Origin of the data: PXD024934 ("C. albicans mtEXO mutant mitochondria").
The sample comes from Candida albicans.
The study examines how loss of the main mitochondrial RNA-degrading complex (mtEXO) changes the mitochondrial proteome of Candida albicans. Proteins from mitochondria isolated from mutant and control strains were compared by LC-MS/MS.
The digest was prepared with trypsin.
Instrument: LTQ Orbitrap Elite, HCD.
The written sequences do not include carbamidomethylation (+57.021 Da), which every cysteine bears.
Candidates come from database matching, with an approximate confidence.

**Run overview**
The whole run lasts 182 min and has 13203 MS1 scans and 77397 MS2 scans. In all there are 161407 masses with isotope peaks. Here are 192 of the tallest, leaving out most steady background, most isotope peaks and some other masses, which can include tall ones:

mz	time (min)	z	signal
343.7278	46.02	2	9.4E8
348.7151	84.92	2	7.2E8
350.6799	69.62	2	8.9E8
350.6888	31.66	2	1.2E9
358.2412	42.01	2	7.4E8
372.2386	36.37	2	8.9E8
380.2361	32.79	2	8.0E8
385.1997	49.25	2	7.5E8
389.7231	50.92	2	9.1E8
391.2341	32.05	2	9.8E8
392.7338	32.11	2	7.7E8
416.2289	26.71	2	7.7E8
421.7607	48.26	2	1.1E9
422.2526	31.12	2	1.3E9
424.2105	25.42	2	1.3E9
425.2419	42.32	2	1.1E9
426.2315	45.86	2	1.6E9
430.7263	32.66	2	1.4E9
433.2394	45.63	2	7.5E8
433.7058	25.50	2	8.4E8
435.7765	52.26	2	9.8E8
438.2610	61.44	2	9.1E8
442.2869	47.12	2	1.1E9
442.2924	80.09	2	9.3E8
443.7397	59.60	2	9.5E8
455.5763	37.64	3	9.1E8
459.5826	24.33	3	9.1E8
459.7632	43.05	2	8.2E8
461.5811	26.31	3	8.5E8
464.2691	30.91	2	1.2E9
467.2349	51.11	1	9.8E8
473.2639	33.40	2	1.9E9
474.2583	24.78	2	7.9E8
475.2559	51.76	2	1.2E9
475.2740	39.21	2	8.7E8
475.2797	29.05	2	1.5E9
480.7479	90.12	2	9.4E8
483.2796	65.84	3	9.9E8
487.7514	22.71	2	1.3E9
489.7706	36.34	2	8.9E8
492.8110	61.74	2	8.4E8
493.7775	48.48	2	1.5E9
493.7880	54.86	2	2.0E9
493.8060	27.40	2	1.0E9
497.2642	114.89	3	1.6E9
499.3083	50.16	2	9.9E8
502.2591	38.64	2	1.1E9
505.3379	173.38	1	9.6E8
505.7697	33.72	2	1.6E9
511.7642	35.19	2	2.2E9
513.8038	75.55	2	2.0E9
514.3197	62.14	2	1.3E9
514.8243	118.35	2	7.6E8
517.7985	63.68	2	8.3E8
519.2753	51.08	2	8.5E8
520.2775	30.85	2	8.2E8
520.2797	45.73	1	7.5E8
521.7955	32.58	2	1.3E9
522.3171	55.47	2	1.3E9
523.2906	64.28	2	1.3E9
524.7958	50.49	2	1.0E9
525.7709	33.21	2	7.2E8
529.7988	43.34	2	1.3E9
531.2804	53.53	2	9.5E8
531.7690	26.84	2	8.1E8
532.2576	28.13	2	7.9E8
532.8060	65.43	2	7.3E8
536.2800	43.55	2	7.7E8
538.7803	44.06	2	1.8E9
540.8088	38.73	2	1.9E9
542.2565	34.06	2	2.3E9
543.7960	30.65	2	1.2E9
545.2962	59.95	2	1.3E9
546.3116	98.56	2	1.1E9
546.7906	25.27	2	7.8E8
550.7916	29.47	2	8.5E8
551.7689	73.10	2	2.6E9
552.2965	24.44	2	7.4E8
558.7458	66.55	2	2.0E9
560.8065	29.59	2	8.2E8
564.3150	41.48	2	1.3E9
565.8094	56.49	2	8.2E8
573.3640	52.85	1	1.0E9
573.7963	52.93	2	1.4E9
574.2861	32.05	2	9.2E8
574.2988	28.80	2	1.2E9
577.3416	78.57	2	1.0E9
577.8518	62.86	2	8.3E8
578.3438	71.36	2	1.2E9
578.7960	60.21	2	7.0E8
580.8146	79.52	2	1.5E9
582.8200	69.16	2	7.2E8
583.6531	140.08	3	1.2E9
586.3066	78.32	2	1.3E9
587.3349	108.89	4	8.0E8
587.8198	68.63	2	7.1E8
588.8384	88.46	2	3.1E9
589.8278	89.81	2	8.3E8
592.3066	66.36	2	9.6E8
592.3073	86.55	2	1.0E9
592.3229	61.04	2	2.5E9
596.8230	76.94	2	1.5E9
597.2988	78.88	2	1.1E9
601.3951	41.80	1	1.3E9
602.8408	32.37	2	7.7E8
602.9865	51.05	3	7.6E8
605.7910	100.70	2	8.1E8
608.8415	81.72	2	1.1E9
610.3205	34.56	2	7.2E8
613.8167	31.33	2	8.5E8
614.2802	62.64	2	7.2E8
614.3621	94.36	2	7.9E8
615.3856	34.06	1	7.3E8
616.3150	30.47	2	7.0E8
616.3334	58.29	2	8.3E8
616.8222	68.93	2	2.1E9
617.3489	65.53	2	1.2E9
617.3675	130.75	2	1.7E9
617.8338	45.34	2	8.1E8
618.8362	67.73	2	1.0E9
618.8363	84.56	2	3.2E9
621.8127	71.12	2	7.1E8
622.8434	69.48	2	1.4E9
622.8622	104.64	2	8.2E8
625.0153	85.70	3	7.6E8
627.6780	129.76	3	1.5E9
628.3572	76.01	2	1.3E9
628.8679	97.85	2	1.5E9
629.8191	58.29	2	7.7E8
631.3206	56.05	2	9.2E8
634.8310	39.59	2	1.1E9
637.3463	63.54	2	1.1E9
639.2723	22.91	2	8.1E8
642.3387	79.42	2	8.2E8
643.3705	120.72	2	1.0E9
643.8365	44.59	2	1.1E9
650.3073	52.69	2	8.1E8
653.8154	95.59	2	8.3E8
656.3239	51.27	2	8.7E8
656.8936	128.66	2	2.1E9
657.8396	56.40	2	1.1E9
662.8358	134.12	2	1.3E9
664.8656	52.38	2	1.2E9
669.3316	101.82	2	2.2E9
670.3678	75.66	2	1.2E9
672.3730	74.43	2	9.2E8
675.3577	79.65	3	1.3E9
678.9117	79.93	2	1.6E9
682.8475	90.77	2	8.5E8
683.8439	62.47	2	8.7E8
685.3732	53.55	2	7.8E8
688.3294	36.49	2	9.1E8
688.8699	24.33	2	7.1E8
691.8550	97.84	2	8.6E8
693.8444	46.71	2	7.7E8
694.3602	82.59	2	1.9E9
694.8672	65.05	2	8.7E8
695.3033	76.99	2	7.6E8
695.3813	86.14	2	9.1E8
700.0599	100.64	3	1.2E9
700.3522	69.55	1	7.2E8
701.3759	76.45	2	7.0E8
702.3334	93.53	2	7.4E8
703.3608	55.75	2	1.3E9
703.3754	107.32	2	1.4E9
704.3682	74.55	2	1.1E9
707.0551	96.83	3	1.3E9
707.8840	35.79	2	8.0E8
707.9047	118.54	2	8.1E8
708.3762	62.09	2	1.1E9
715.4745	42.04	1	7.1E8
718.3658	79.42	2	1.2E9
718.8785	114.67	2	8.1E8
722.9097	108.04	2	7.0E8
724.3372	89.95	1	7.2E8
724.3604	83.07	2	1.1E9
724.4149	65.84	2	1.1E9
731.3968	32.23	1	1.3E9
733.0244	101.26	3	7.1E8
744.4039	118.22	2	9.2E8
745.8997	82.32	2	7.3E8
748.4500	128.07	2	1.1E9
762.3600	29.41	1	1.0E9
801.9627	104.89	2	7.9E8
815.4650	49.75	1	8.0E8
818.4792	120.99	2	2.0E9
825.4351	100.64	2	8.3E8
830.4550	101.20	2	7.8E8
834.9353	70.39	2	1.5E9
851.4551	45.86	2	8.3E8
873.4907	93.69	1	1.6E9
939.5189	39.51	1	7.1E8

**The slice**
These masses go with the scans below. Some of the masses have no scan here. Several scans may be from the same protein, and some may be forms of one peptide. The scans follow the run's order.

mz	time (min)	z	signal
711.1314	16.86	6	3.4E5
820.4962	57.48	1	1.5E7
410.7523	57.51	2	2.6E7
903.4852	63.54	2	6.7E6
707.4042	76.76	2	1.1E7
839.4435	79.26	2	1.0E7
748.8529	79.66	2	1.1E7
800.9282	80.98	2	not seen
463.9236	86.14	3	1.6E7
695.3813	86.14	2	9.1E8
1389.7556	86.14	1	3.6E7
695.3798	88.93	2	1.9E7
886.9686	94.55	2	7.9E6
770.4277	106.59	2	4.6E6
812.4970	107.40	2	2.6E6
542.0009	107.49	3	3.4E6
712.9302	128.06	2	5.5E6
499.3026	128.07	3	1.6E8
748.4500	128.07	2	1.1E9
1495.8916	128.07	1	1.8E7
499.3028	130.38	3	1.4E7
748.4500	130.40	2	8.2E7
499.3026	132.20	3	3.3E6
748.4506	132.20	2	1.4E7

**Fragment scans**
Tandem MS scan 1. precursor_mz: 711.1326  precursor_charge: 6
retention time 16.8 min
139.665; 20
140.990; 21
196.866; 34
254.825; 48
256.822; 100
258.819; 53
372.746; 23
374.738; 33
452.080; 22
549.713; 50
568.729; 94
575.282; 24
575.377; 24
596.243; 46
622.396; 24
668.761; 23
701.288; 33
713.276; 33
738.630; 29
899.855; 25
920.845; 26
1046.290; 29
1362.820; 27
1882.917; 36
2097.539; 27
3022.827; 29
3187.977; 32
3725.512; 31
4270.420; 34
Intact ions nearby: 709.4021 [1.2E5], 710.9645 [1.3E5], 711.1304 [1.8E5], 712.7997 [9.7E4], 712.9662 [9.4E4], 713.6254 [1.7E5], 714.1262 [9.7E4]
Candidates, best first: unassigned

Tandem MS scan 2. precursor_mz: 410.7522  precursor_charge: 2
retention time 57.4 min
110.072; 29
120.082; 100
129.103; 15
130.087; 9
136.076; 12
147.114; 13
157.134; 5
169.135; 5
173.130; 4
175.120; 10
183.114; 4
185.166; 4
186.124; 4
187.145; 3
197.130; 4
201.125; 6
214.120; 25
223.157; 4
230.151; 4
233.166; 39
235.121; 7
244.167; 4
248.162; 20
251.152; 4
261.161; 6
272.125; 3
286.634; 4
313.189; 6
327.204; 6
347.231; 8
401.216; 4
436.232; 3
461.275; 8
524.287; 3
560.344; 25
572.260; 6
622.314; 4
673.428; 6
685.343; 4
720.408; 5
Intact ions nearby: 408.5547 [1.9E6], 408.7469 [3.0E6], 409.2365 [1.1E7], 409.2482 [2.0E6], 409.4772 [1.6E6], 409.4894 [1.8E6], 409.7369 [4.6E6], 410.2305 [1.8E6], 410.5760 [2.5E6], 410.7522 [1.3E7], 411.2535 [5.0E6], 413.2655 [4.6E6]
Candidates, best first:
1. FIVNVTK (0.98)
Annotated peaks: 120.08 [imm(F)], 129.10 [y1-H2O], 130.09 [y1-NH3], 147.11 [y1], 173.13 [int VT-CO], 183.11 [int VT-H2O], 186.12 [int VN-CO], 201.13 [int VT], 214.12 [int VN], 230.15 [y2-H2O], 233.17 [a2], 248.16 [y2], 261.16 [b2], 313.19 [int VNV], 327.20 [int IVN], 347.23 [y3], 461.28 [y4], 560.34 [y5], 673.43 [y6]

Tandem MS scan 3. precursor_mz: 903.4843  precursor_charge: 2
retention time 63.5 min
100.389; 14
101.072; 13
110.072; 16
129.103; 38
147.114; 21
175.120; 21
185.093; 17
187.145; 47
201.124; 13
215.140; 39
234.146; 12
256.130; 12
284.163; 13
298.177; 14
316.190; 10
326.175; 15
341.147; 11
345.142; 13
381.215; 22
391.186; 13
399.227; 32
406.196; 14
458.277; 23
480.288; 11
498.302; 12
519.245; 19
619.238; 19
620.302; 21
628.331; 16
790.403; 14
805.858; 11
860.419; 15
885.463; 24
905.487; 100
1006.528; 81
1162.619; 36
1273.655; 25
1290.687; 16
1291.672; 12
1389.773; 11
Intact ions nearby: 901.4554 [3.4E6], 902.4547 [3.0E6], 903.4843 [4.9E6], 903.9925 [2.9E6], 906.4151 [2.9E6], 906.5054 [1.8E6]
Candidates, best first:
1. TLTTVQGVPNEYDLKK (0.90)
Annotated peaks: 101.07 [imm(Q)], 129.10 [y1-H2O], 147.11 [y1], 187.15 [a2], 215.14 [b2], 298.18 [b3-H2O], 316.19 [b3], 341.15 [int PNE], 399.23 [b4-H2O], 498.30 [b5-H2O], 619.24 [int PNEYD], 1006.53 [y8], 1162.62 [y10], 1273.66 [y11-NH3], 1290.69 [y11]

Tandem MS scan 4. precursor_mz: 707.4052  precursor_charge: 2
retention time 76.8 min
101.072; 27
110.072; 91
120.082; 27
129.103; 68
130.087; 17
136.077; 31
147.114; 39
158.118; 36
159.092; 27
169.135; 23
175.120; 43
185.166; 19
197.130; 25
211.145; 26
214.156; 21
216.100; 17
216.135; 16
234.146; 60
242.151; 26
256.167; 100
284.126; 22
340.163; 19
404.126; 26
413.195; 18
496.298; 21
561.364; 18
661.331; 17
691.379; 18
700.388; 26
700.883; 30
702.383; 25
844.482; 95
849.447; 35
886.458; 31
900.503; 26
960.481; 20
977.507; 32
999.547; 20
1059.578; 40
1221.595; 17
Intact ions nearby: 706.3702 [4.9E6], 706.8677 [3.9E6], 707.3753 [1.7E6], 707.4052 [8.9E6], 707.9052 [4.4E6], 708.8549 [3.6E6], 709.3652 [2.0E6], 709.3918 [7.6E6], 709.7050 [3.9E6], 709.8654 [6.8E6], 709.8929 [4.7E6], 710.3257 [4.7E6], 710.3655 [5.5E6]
Candidates, best first:
1. AAIVSQPADTLLSK (0.90)
Annotated peaks: 101.07 [imm(Q)], 129.10 [y1-H2O], 130.09 [y1-NH3], 147.11 [y1], 216.14 [y2-H2O], 234.15 [y2], 256.17 [b3], 284.13 [int PAD], 561.36 [y5], 844.48 [y8], 1059.58 [y10]

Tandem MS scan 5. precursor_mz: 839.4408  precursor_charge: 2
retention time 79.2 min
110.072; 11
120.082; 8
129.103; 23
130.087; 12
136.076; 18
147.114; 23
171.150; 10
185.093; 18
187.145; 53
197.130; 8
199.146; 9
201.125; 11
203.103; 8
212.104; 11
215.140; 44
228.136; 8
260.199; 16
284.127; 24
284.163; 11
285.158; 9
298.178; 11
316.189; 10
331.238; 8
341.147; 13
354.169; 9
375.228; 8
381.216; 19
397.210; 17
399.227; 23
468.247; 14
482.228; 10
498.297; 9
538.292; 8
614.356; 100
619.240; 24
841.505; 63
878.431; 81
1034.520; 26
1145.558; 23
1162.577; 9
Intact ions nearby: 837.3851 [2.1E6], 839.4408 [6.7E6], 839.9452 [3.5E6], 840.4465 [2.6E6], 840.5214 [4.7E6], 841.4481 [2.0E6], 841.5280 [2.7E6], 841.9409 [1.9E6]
Relative to scan 3, this peptide measures about 128.09 Da lighter. Shared peaks include that scan's b2, b3 and y1. Shifted by that mass: scan 3's y8 to 878.43 (y7 here), y10 to 1034.52 (y9 here), y11 to 1162.58 (y10 here).
Candidates, best first:
1. TLTTVQGVPNEYDLK (0.99)
Annotated peaks: 129.10 [y1-H2O], 130.09 [y1-NH3], 136.08 [imm(Y)], 147.11 [y1], 185.09 [int TT-H2O], 187.15 [a2], 197.13 [b2-H2O], 201.13 [int TV], 203.10 [int TT], 212.10 [int PN], 215.14 [b2], 228.14 [int VQ], 260.20 [y2], 285.16 [int VQG], 298.18 [b3-H2O], 316.19 [b3], 341.15 [int PNE], 375.23 [y3], 399.23 [b4-H2O], 498.30 [b5-H2O], 538.29 [y4], 619.24 [int PNEYD], 878.43 [y7], 1034.52 [y9], 1145.56 [y10-NH3], 1162.58 [y10]

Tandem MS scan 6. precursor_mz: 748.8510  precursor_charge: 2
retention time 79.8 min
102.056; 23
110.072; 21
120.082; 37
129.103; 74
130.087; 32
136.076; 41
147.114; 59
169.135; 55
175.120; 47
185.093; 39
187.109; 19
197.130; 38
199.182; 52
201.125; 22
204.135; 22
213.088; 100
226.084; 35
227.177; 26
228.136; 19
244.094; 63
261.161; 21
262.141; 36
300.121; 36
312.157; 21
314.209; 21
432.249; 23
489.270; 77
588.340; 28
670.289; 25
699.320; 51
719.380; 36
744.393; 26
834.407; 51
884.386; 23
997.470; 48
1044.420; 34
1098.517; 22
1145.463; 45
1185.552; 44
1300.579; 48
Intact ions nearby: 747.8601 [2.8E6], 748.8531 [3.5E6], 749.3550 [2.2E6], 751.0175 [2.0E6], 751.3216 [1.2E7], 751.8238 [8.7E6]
Candidates, best first:
1. VPDSTYDMVGGLDK (0.99)
Annotated peaks: 129.10 [y1-H2O], 130.09 [y1-NH3], 136.08 [imm(Y)], 147.11 [y1], 169.14 [a2], 185.09 [int PD-CO], 197.13 [b2], 213.09 [int PD], 228.14 [int GGL], 262.14 [y2], 300.12 [int PDS], 312.16 [b3], 432.25 [y4], 489.27 [y5], 588.34 [y6], 699.32 [y13^2], 719.38 [y7], 834.41 [y8], 997.47 [y9], 1098.52 [y10], 1185.55 [y11], 1300.58 [y12]

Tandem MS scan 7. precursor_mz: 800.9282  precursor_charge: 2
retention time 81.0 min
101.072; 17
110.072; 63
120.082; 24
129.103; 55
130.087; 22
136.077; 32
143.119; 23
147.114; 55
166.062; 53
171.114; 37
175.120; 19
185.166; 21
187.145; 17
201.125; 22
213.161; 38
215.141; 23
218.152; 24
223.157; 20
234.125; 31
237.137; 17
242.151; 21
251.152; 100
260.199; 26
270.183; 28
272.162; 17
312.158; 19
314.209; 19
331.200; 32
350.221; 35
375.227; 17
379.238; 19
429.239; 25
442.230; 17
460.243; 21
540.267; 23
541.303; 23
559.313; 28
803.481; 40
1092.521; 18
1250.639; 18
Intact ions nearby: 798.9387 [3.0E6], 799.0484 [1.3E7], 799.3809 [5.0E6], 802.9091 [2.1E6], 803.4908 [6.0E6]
Candidates, best first:
1. IHVTQEDFELAVAK via the M+1 peak (0.80)
2. none of these (0.20)
Annotated peaks: 101.07 [imm(Q)], 110.07 [imm(H)], 120.08 [imm(F)], 129.10 [y1-H2O], 130.09 [y1-NH3], 147.11 [y1], 201.13 [y2-NH3], 218.15 [y2], 223.16 [a2], 242.15 [int AVA], 251.15 [b2], 350.22 [b3], 1250.64 [y11]

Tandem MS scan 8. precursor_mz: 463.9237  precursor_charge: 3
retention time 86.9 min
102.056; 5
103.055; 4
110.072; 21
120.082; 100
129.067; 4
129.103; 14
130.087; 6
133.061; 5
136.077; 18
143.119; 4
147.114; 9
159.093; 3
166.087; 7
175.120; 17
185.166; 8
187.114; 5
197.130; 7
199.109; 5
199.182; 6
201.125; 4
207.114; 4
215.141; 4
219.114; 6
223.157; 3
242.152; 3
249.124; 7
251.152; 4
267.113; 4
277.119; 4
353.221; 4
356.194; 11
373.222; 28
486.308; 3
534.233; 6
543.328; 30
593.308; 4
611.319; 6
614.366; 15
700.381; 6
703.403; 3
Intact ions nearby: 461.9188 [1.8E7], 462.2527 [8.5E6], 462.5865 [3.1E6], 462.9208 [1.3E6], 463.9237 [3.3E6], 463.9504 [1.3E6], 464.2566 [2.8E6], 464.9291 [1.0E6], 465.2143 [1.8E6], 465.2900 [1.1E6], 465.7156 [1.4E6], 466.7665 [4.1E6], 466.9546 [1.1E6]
Candidates, best first:
1. QLGVSGSFAGLPTR (0.90)
Annotated peaks: 120.08 [imm(F)], 129.07 [int AG], 175.12 [y1], 187.11 [y3^2], 199.11 [int PT], 219.11 [int FA], 242.15 [b2], 356.19 [y3-NH3], 373.22 [y3], 486.31 [y4], 543.33 [y5], 611.32 [b7-H2O], 614.37 [y6]

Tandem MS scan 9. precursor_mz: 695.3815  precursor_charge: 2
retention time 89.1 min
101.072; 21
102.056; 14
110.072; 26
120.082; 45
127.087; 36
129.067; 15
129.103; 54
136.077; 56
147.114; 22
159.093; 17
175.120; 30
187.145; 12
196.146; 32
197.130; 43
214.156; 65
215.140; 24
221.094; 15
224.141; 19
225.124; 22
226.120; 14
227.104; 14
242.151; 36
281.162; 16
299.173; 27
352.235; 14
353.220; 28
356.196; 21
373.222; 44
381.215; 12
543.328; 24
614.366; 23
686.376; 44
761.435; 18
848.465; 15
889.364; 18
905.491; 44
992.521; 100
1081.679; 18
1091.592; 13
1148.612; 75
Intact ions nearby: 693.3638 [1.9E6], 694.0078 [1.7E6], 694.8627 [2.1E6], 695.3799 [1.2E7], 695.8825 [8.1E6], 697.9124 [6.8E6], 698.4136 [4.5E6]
The same neutral mass as scan 8, in a different charge state, but 2 min later. The peaks in common include that scan's b2, y1, y3, y5 and y6.
Candidates, best first:
1. QLGVSGSFAGLPTR (0.99)
Annotated peaks: 101.07 [a1], 120.08 [imm(F)], 129.07 [int AG], 175.12 [y1], 214.16 [a2], 224.14 [b2-H2O], 225.12 [b2-NH3], 242.15 [b2], 281.16 [b3-H2O], 299.17 [b3], 356.20 [y3-NH3], 373.22 [y3], 543.33 [y5], 614.37 [y6], 686.38 [precursor-H2O^2], 761.44 [y7], 848.47 [y8], 905.49 [y9], 992.52 [y10], 1091.59 [y11], 1148.61 [y12]

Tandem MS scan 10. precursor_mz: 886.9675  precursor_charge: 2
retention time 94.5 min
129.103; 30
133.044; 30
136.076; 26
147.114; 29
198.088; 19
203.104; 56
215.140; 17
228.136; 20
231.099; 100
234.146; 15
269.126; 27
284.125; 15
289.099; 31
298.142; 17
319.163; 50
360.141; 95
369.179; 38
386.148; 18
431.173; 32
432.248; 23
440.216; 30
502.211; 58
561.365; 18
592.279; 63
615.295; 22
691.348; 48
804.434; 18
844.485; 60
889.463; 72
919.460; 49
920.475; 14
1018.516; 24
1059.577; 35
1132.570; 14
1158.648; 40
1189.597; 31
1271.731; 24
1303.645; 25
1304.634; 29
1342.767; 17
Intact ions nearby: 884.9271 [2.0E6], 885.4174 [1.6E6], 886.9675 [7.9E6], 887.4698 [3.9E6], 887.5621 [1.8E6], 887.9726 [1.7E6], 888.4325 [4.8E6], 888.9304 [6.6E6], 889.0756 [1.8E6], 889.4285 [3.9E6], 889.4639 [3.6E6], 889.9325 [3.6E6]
Against scan 4, this peptide measures about 359.12 Da heavier. Recurring here: scan 4's y1, y2, y5, y8 and y10. Moved by the same mass: that scan's b3 to 615.30 (b7 here).
Candidates, best first:
1. AGCAAAIVSQPADTLLSK (0.99)
Annotated peaks: 129.10 [y1-H2O], 133.04 [imm(C(cam))], 147.11 [y1], 234.15 [y2], 284.13 [int PAD], 289.10 [b3], 431.17 [b5], 502.21 [b6], 561.37 [y5], 615.30 [b7], 844.49 [y8], 1059.58 [y10], 1158.65 [y11], 1271.73 [y12], 1342.77 [y13]

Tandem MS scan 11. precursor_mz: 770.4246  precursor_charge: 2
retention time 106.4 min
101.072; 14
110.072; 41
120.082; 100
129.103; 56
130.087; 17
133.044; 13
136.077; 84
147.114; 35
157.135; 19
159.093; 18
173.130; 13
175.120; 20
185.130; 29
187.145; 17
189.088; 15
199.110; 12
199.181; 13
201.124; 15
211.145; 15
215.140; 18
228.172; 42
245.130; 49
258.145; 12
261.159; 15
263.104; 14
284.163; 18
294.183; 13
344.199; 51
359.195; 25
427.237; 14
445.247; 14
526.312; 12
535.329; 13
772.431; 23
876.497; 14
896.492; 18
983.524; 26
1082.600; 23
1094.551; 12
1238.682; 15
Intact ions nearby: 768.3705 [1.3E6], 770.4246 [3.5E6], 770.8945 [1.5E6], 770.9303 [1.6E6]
Candidates, best first:
1. STIGVVSPTYFIQK (0.90)
Annotated peaks: 101.07 [imm(Q)], 120.08 [imm(F)], 129.10 [y1-H2O], 130.09 [y1-NH3], 136.08 [imm(Y)], 147.11 [y1], 187.15 [int TI-CO], 189.09 [b2], 199.11 [int PT], 215.14 [int TI], 258.15 [y2-NH3], 284.16 [b3-H2O], 359.20 [b4], 535.33 [y4], 896.49 [y7], 983.52 [y8], 1082.60 [y9], 1238.68 [y11]

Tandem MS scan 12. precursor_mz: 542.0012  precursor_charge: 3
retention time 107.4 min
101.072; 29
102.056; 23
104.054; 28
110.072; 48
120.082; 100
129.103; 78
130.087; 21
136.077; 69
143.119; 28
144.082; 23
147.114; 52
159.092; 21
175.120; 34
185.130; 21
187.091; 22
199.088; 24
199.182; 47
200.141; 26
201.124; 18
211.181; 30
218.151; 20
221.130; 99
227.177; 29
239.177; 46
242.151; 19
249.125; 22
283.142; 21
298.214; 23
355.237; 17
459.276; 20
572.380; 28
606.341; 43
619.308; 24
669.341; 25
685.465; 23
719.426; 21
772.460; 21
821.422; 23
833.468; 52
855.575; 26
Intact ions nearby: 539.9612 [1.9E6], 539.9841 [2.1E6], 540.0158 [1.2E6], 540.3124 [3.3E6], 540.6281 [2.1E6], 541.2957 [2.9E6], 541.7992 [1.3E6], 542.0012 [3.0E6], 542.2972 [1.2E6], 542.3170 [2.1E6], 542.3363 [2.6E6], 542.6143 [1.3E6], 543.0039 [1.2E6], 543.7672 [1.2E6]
Candidates, best first:
1. KAPGQSTVGLLIQLAK (0.90)
Annotated peaks: 101.07 [imm(Q)], 129.10 [y1-H2O], 130.09 [y1-NH3], 147.11 [y1], 200.14 [b2], 201.12 [y2-NH3], 218.15 [y2], 572.38 [y5], 685.47 [y6], 855.58 [y8]

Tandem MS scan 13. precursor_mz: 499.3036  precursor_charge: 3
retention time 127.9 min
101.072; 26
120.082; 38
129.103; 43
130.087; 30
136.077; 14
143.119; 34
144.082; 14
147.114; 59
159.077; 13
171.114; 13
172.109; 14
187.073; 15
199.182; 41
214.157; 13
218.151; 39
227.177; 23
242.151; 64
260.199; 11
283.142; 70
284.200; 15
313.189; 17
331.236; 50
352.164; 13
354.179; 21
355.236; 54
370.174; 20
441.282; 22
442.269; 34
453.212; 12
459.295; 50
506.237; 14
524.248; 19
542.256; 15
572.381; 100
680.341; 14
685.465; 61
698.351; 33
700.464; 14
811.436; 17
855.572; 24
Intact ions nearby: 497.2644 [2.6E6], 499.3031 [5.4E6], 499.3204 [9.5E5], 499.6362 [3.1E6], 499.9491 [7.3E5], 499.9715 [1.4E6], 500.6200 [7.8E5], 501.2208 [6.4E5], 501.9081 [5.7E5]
Compared with scan 12, this peptide measures about 128.09 Da lighter. The peaks in common include that scan's y1, y2, y5, y6 and y8.
Candidates, best first:
1. APGQSTVGLLIQLAK (0.99)
Annotated peaks: 101.07 [imm(Q)], 129.10 [y1-H2O], 130.09 [y1-NH3], 143.12 [int GL-CO], 147.11 [y1], 171.11 [int GL], 199.18 [int LL-CO], 214.16 [int IQ-CO], 218.15 [y2], 227.18 [int LL], 242.15 [int IQ], 283.14 [int PGQ], 284.20 [int GLL], 313.19 [int QLA], 331.24 [y3], 354.18 [b4], 355.24 [int LIQ], 370.17 [int PGQS], 441.28 [y4-H2O], 442.27 [y4-NH3], 459.30 [y4], 524.25 [b6-H2O], 542.26 [b6], 572.38 [y5], 680.34 [b8-H2O], 685.47 [y6], 698.35 [b8], 811.44 [b9], 855.57 [y8]

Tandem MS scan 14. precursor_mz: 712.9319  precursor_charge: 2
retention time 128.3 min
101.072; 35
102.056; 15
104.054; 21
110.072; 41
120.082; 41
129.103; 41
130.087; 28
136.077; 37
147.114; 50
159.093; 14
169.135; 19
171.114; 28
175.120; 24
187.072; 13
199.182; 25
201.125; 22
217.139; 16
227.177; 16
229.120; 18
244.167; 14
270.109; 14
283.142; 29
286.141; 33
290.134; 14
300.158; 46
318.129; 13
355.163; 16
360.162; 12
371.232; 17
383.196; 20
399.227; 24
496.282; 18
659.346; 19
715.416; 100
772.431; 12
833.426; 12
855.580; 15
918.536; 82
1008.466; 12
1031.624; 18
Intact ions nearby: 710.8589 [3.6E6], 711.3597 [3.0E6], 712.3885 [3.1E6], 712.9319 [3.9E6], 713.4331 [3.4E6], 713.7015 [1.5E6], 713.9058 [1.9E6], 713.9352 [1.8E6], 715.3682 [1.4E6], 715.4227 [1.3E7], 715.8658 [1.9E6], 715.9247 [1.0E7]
Candidates, best first:
1. PGQSTVGLLIQLAK (0.30)
2. none of these (0.70)
Annotated peaks: 101.07 [imm(Q)], 129.10 [y1-H2O], 130.09 [y1-NH3], 147.11 [y1], 201.13 [y2-NH3], 283.14 [b3], 855.58 [y8]

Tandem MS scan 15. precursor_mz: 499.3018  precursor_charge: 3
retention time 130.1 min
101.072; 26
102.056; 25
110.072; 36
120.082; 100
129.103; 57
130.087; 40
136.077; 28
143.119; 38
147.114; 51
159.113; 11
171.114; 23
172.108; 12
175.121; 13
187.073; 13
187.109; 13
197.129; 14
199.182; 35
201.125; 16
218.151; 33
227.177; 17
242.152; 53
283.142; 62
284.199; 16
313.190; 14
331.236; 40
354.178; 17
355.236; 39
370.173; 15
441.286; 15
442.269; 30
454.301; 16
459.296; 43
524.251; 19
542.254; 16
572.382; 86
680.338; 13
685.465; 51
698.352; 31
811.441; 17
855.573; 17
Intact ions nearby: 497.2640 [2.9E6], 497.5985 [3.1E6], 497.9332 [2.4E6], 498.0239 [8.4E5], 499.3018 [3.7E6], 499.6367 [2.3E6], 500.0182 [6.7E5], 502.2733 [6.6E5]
Same precursor as scan 13, but 2 min later. The peaks in common include scan 13's b9, y1, y2, y3, y4, y5, y6 and y8.
Candidates, best first:
1. APGQSTVGLLIQLAK (0.99)
Annotated peaks: 101.07 [imm(Q)], 129.10 [y1-H2O], 130.09 [y1-NH3], 143.12 [int GL-CO], 147.11 [y1], 171.11 [int GL], 199.18 [int LL-CO], 201.13 [y2-NH3], 218.15 [y2], 227.18 [int LL], 242.15 [int IQ], 283.14 [int PGQ], 284.20 [int GLL], 313.19 [int QLA], 331.24 [y3], 354.18 [b4], 355.24 [int LIQ], 370.17 [int PGQS], 441.29 [y4-H2O], 442.27 [y4-NH3], 459.30 [y4], 524.25 [b6-H2O], 542.25 [b6], 572.38 [y5], 680.34 [b8-H2O], 685.47 [y6], 698.35 [b8], 811.44 [b9], 855.57 [y8]

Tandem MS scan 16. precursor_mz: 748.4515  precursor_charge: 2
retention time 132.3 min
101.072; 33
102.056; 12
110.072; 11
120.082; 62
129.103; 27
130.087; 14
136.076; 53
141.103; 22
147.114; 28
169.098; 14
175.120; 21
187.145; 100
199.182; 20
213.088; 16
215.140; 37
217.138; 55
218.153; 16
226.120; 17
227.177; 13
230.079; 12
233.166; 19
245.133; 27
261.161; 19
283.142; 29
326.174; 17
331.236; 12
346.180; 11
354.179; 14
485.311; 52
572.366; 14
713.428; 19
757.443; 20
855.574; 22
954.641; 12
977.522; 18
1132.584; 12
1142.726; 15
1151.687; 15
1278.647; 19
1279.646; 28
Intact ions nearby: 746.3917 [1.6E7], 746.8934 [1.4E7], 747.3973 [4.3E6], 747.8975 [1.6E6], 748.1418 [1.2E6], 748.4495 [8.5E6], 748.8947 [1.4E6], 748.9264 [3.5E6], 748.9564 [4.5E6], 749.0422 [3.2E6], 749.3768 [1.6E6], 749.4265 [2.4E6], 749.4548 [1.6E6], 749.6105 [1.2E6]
Same neutral mass as scan 13, at another charge, but 4 min later. Recurring here: scan 13's b4, y1, y2, y3 and y8.
Candidates, best first:
1. APGQSTVGLLIQLAK (0.99)
Annotated peaks: 101.07 [imm(Q)], 129.10 [y1-H2O], 130.09 [y1-NH3], 141.10 [a2], 147.11 [y1], 169.10 [b2], 218.15 [y2], 226.12 [b3], 283.14 [int PGQ], 331.24 [y3], 354.18 [b4], 855.57 [y8], 954.64 [y9], 1142.73 [y11]

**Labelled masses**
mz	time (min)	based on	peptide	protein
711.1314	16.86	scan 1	unassigned	-
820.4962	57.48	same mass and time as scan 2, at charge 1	FIVNVTK	RPT6
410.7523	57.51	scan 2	FIVNVTK	RPT6
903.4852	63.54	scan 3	TLTTVQGVPNEYDLKK	SUI1
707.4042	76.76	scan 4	AAIVSQPADTLLSK	MIR1
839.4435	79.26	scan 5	TLTTVQGVPNEYDLK	SUI1
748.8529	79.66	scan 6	VPDSTYDMVGGLDK	RPT6
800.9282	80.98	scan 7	IHVTQEDFELAVAK via the M+1 peak (uncertain)	RPT6, if the peptide is right
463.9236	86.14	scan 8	QLGVSGSFAGLPTR	MIR1
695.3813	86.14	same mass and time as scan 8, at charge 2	QLGVSGSFAGLPTR	MIR1
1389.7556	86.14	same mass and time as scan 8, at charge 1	QLGVSGSFAGLPTR	MIR1
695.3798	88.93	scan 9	QLGVSGSFAGLPTR	MIR1
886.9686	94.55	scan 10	AGCAAAIVSQPADTLLSK	MIR1
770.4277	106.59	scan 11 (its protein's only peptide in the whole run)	STIGVVSPTYFIQK	Ubiquitin carboxyl-terminal hydrolase (A0A8H6F3P5) (rests on one peptide)
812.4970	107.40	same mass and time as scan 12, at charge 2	KAPGQSTVGLLIQLAK	MIR1
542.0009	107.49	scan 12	KAPGQSTVGLLIQLAK	MIR1
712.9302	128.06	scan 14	PGQSTVGLLIQLAK (only a guess)	MIR1, if the peptide is right
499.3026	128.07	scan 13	APGQSTVGLLIQLAK	MIR1
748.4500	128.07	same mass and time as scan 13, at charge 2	APGQSTVGLLIQLAK	MIR1
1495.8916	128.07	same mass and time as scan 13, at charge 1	APGQSTVGLLIQLAK	MIR1
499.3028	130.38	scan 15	APGQSTVGLLIQLAK	MIR1
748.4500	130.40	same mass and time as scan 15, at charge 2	APGQSTVGLLIQLAK	MIR1
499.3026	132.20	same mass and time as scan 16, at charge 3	APGQSTVGLLIQLAK	MIR1
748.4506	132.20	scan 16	APGQSTVGLLIQLAK	MIR1

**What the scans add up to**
- Scans 2 and 6: 2 peptides of 26S proteasome regulatory subunit 8 homolog (RPT6, A0A1D8PI93). These scans cover residues 90-96 and 138-151 of its 401 residues. Scan 7 may belong here too.
- Scans 3 and 5: 2 peptides of Translation initiation factor eIF1 (SUI1, Q59LQ6). These scans cover residues 39-54 of its 109 residues.
- Scans 4, 8, 9, 10, 12, 13, 15 and 16: 5 peptides of Mitochondrial thiamine pyrophosphate carrier 1 (MIR1, Q5AP79). These scans cover residues 225-242 and 248-277 of its 307 residues. Scan 14 may belong here too.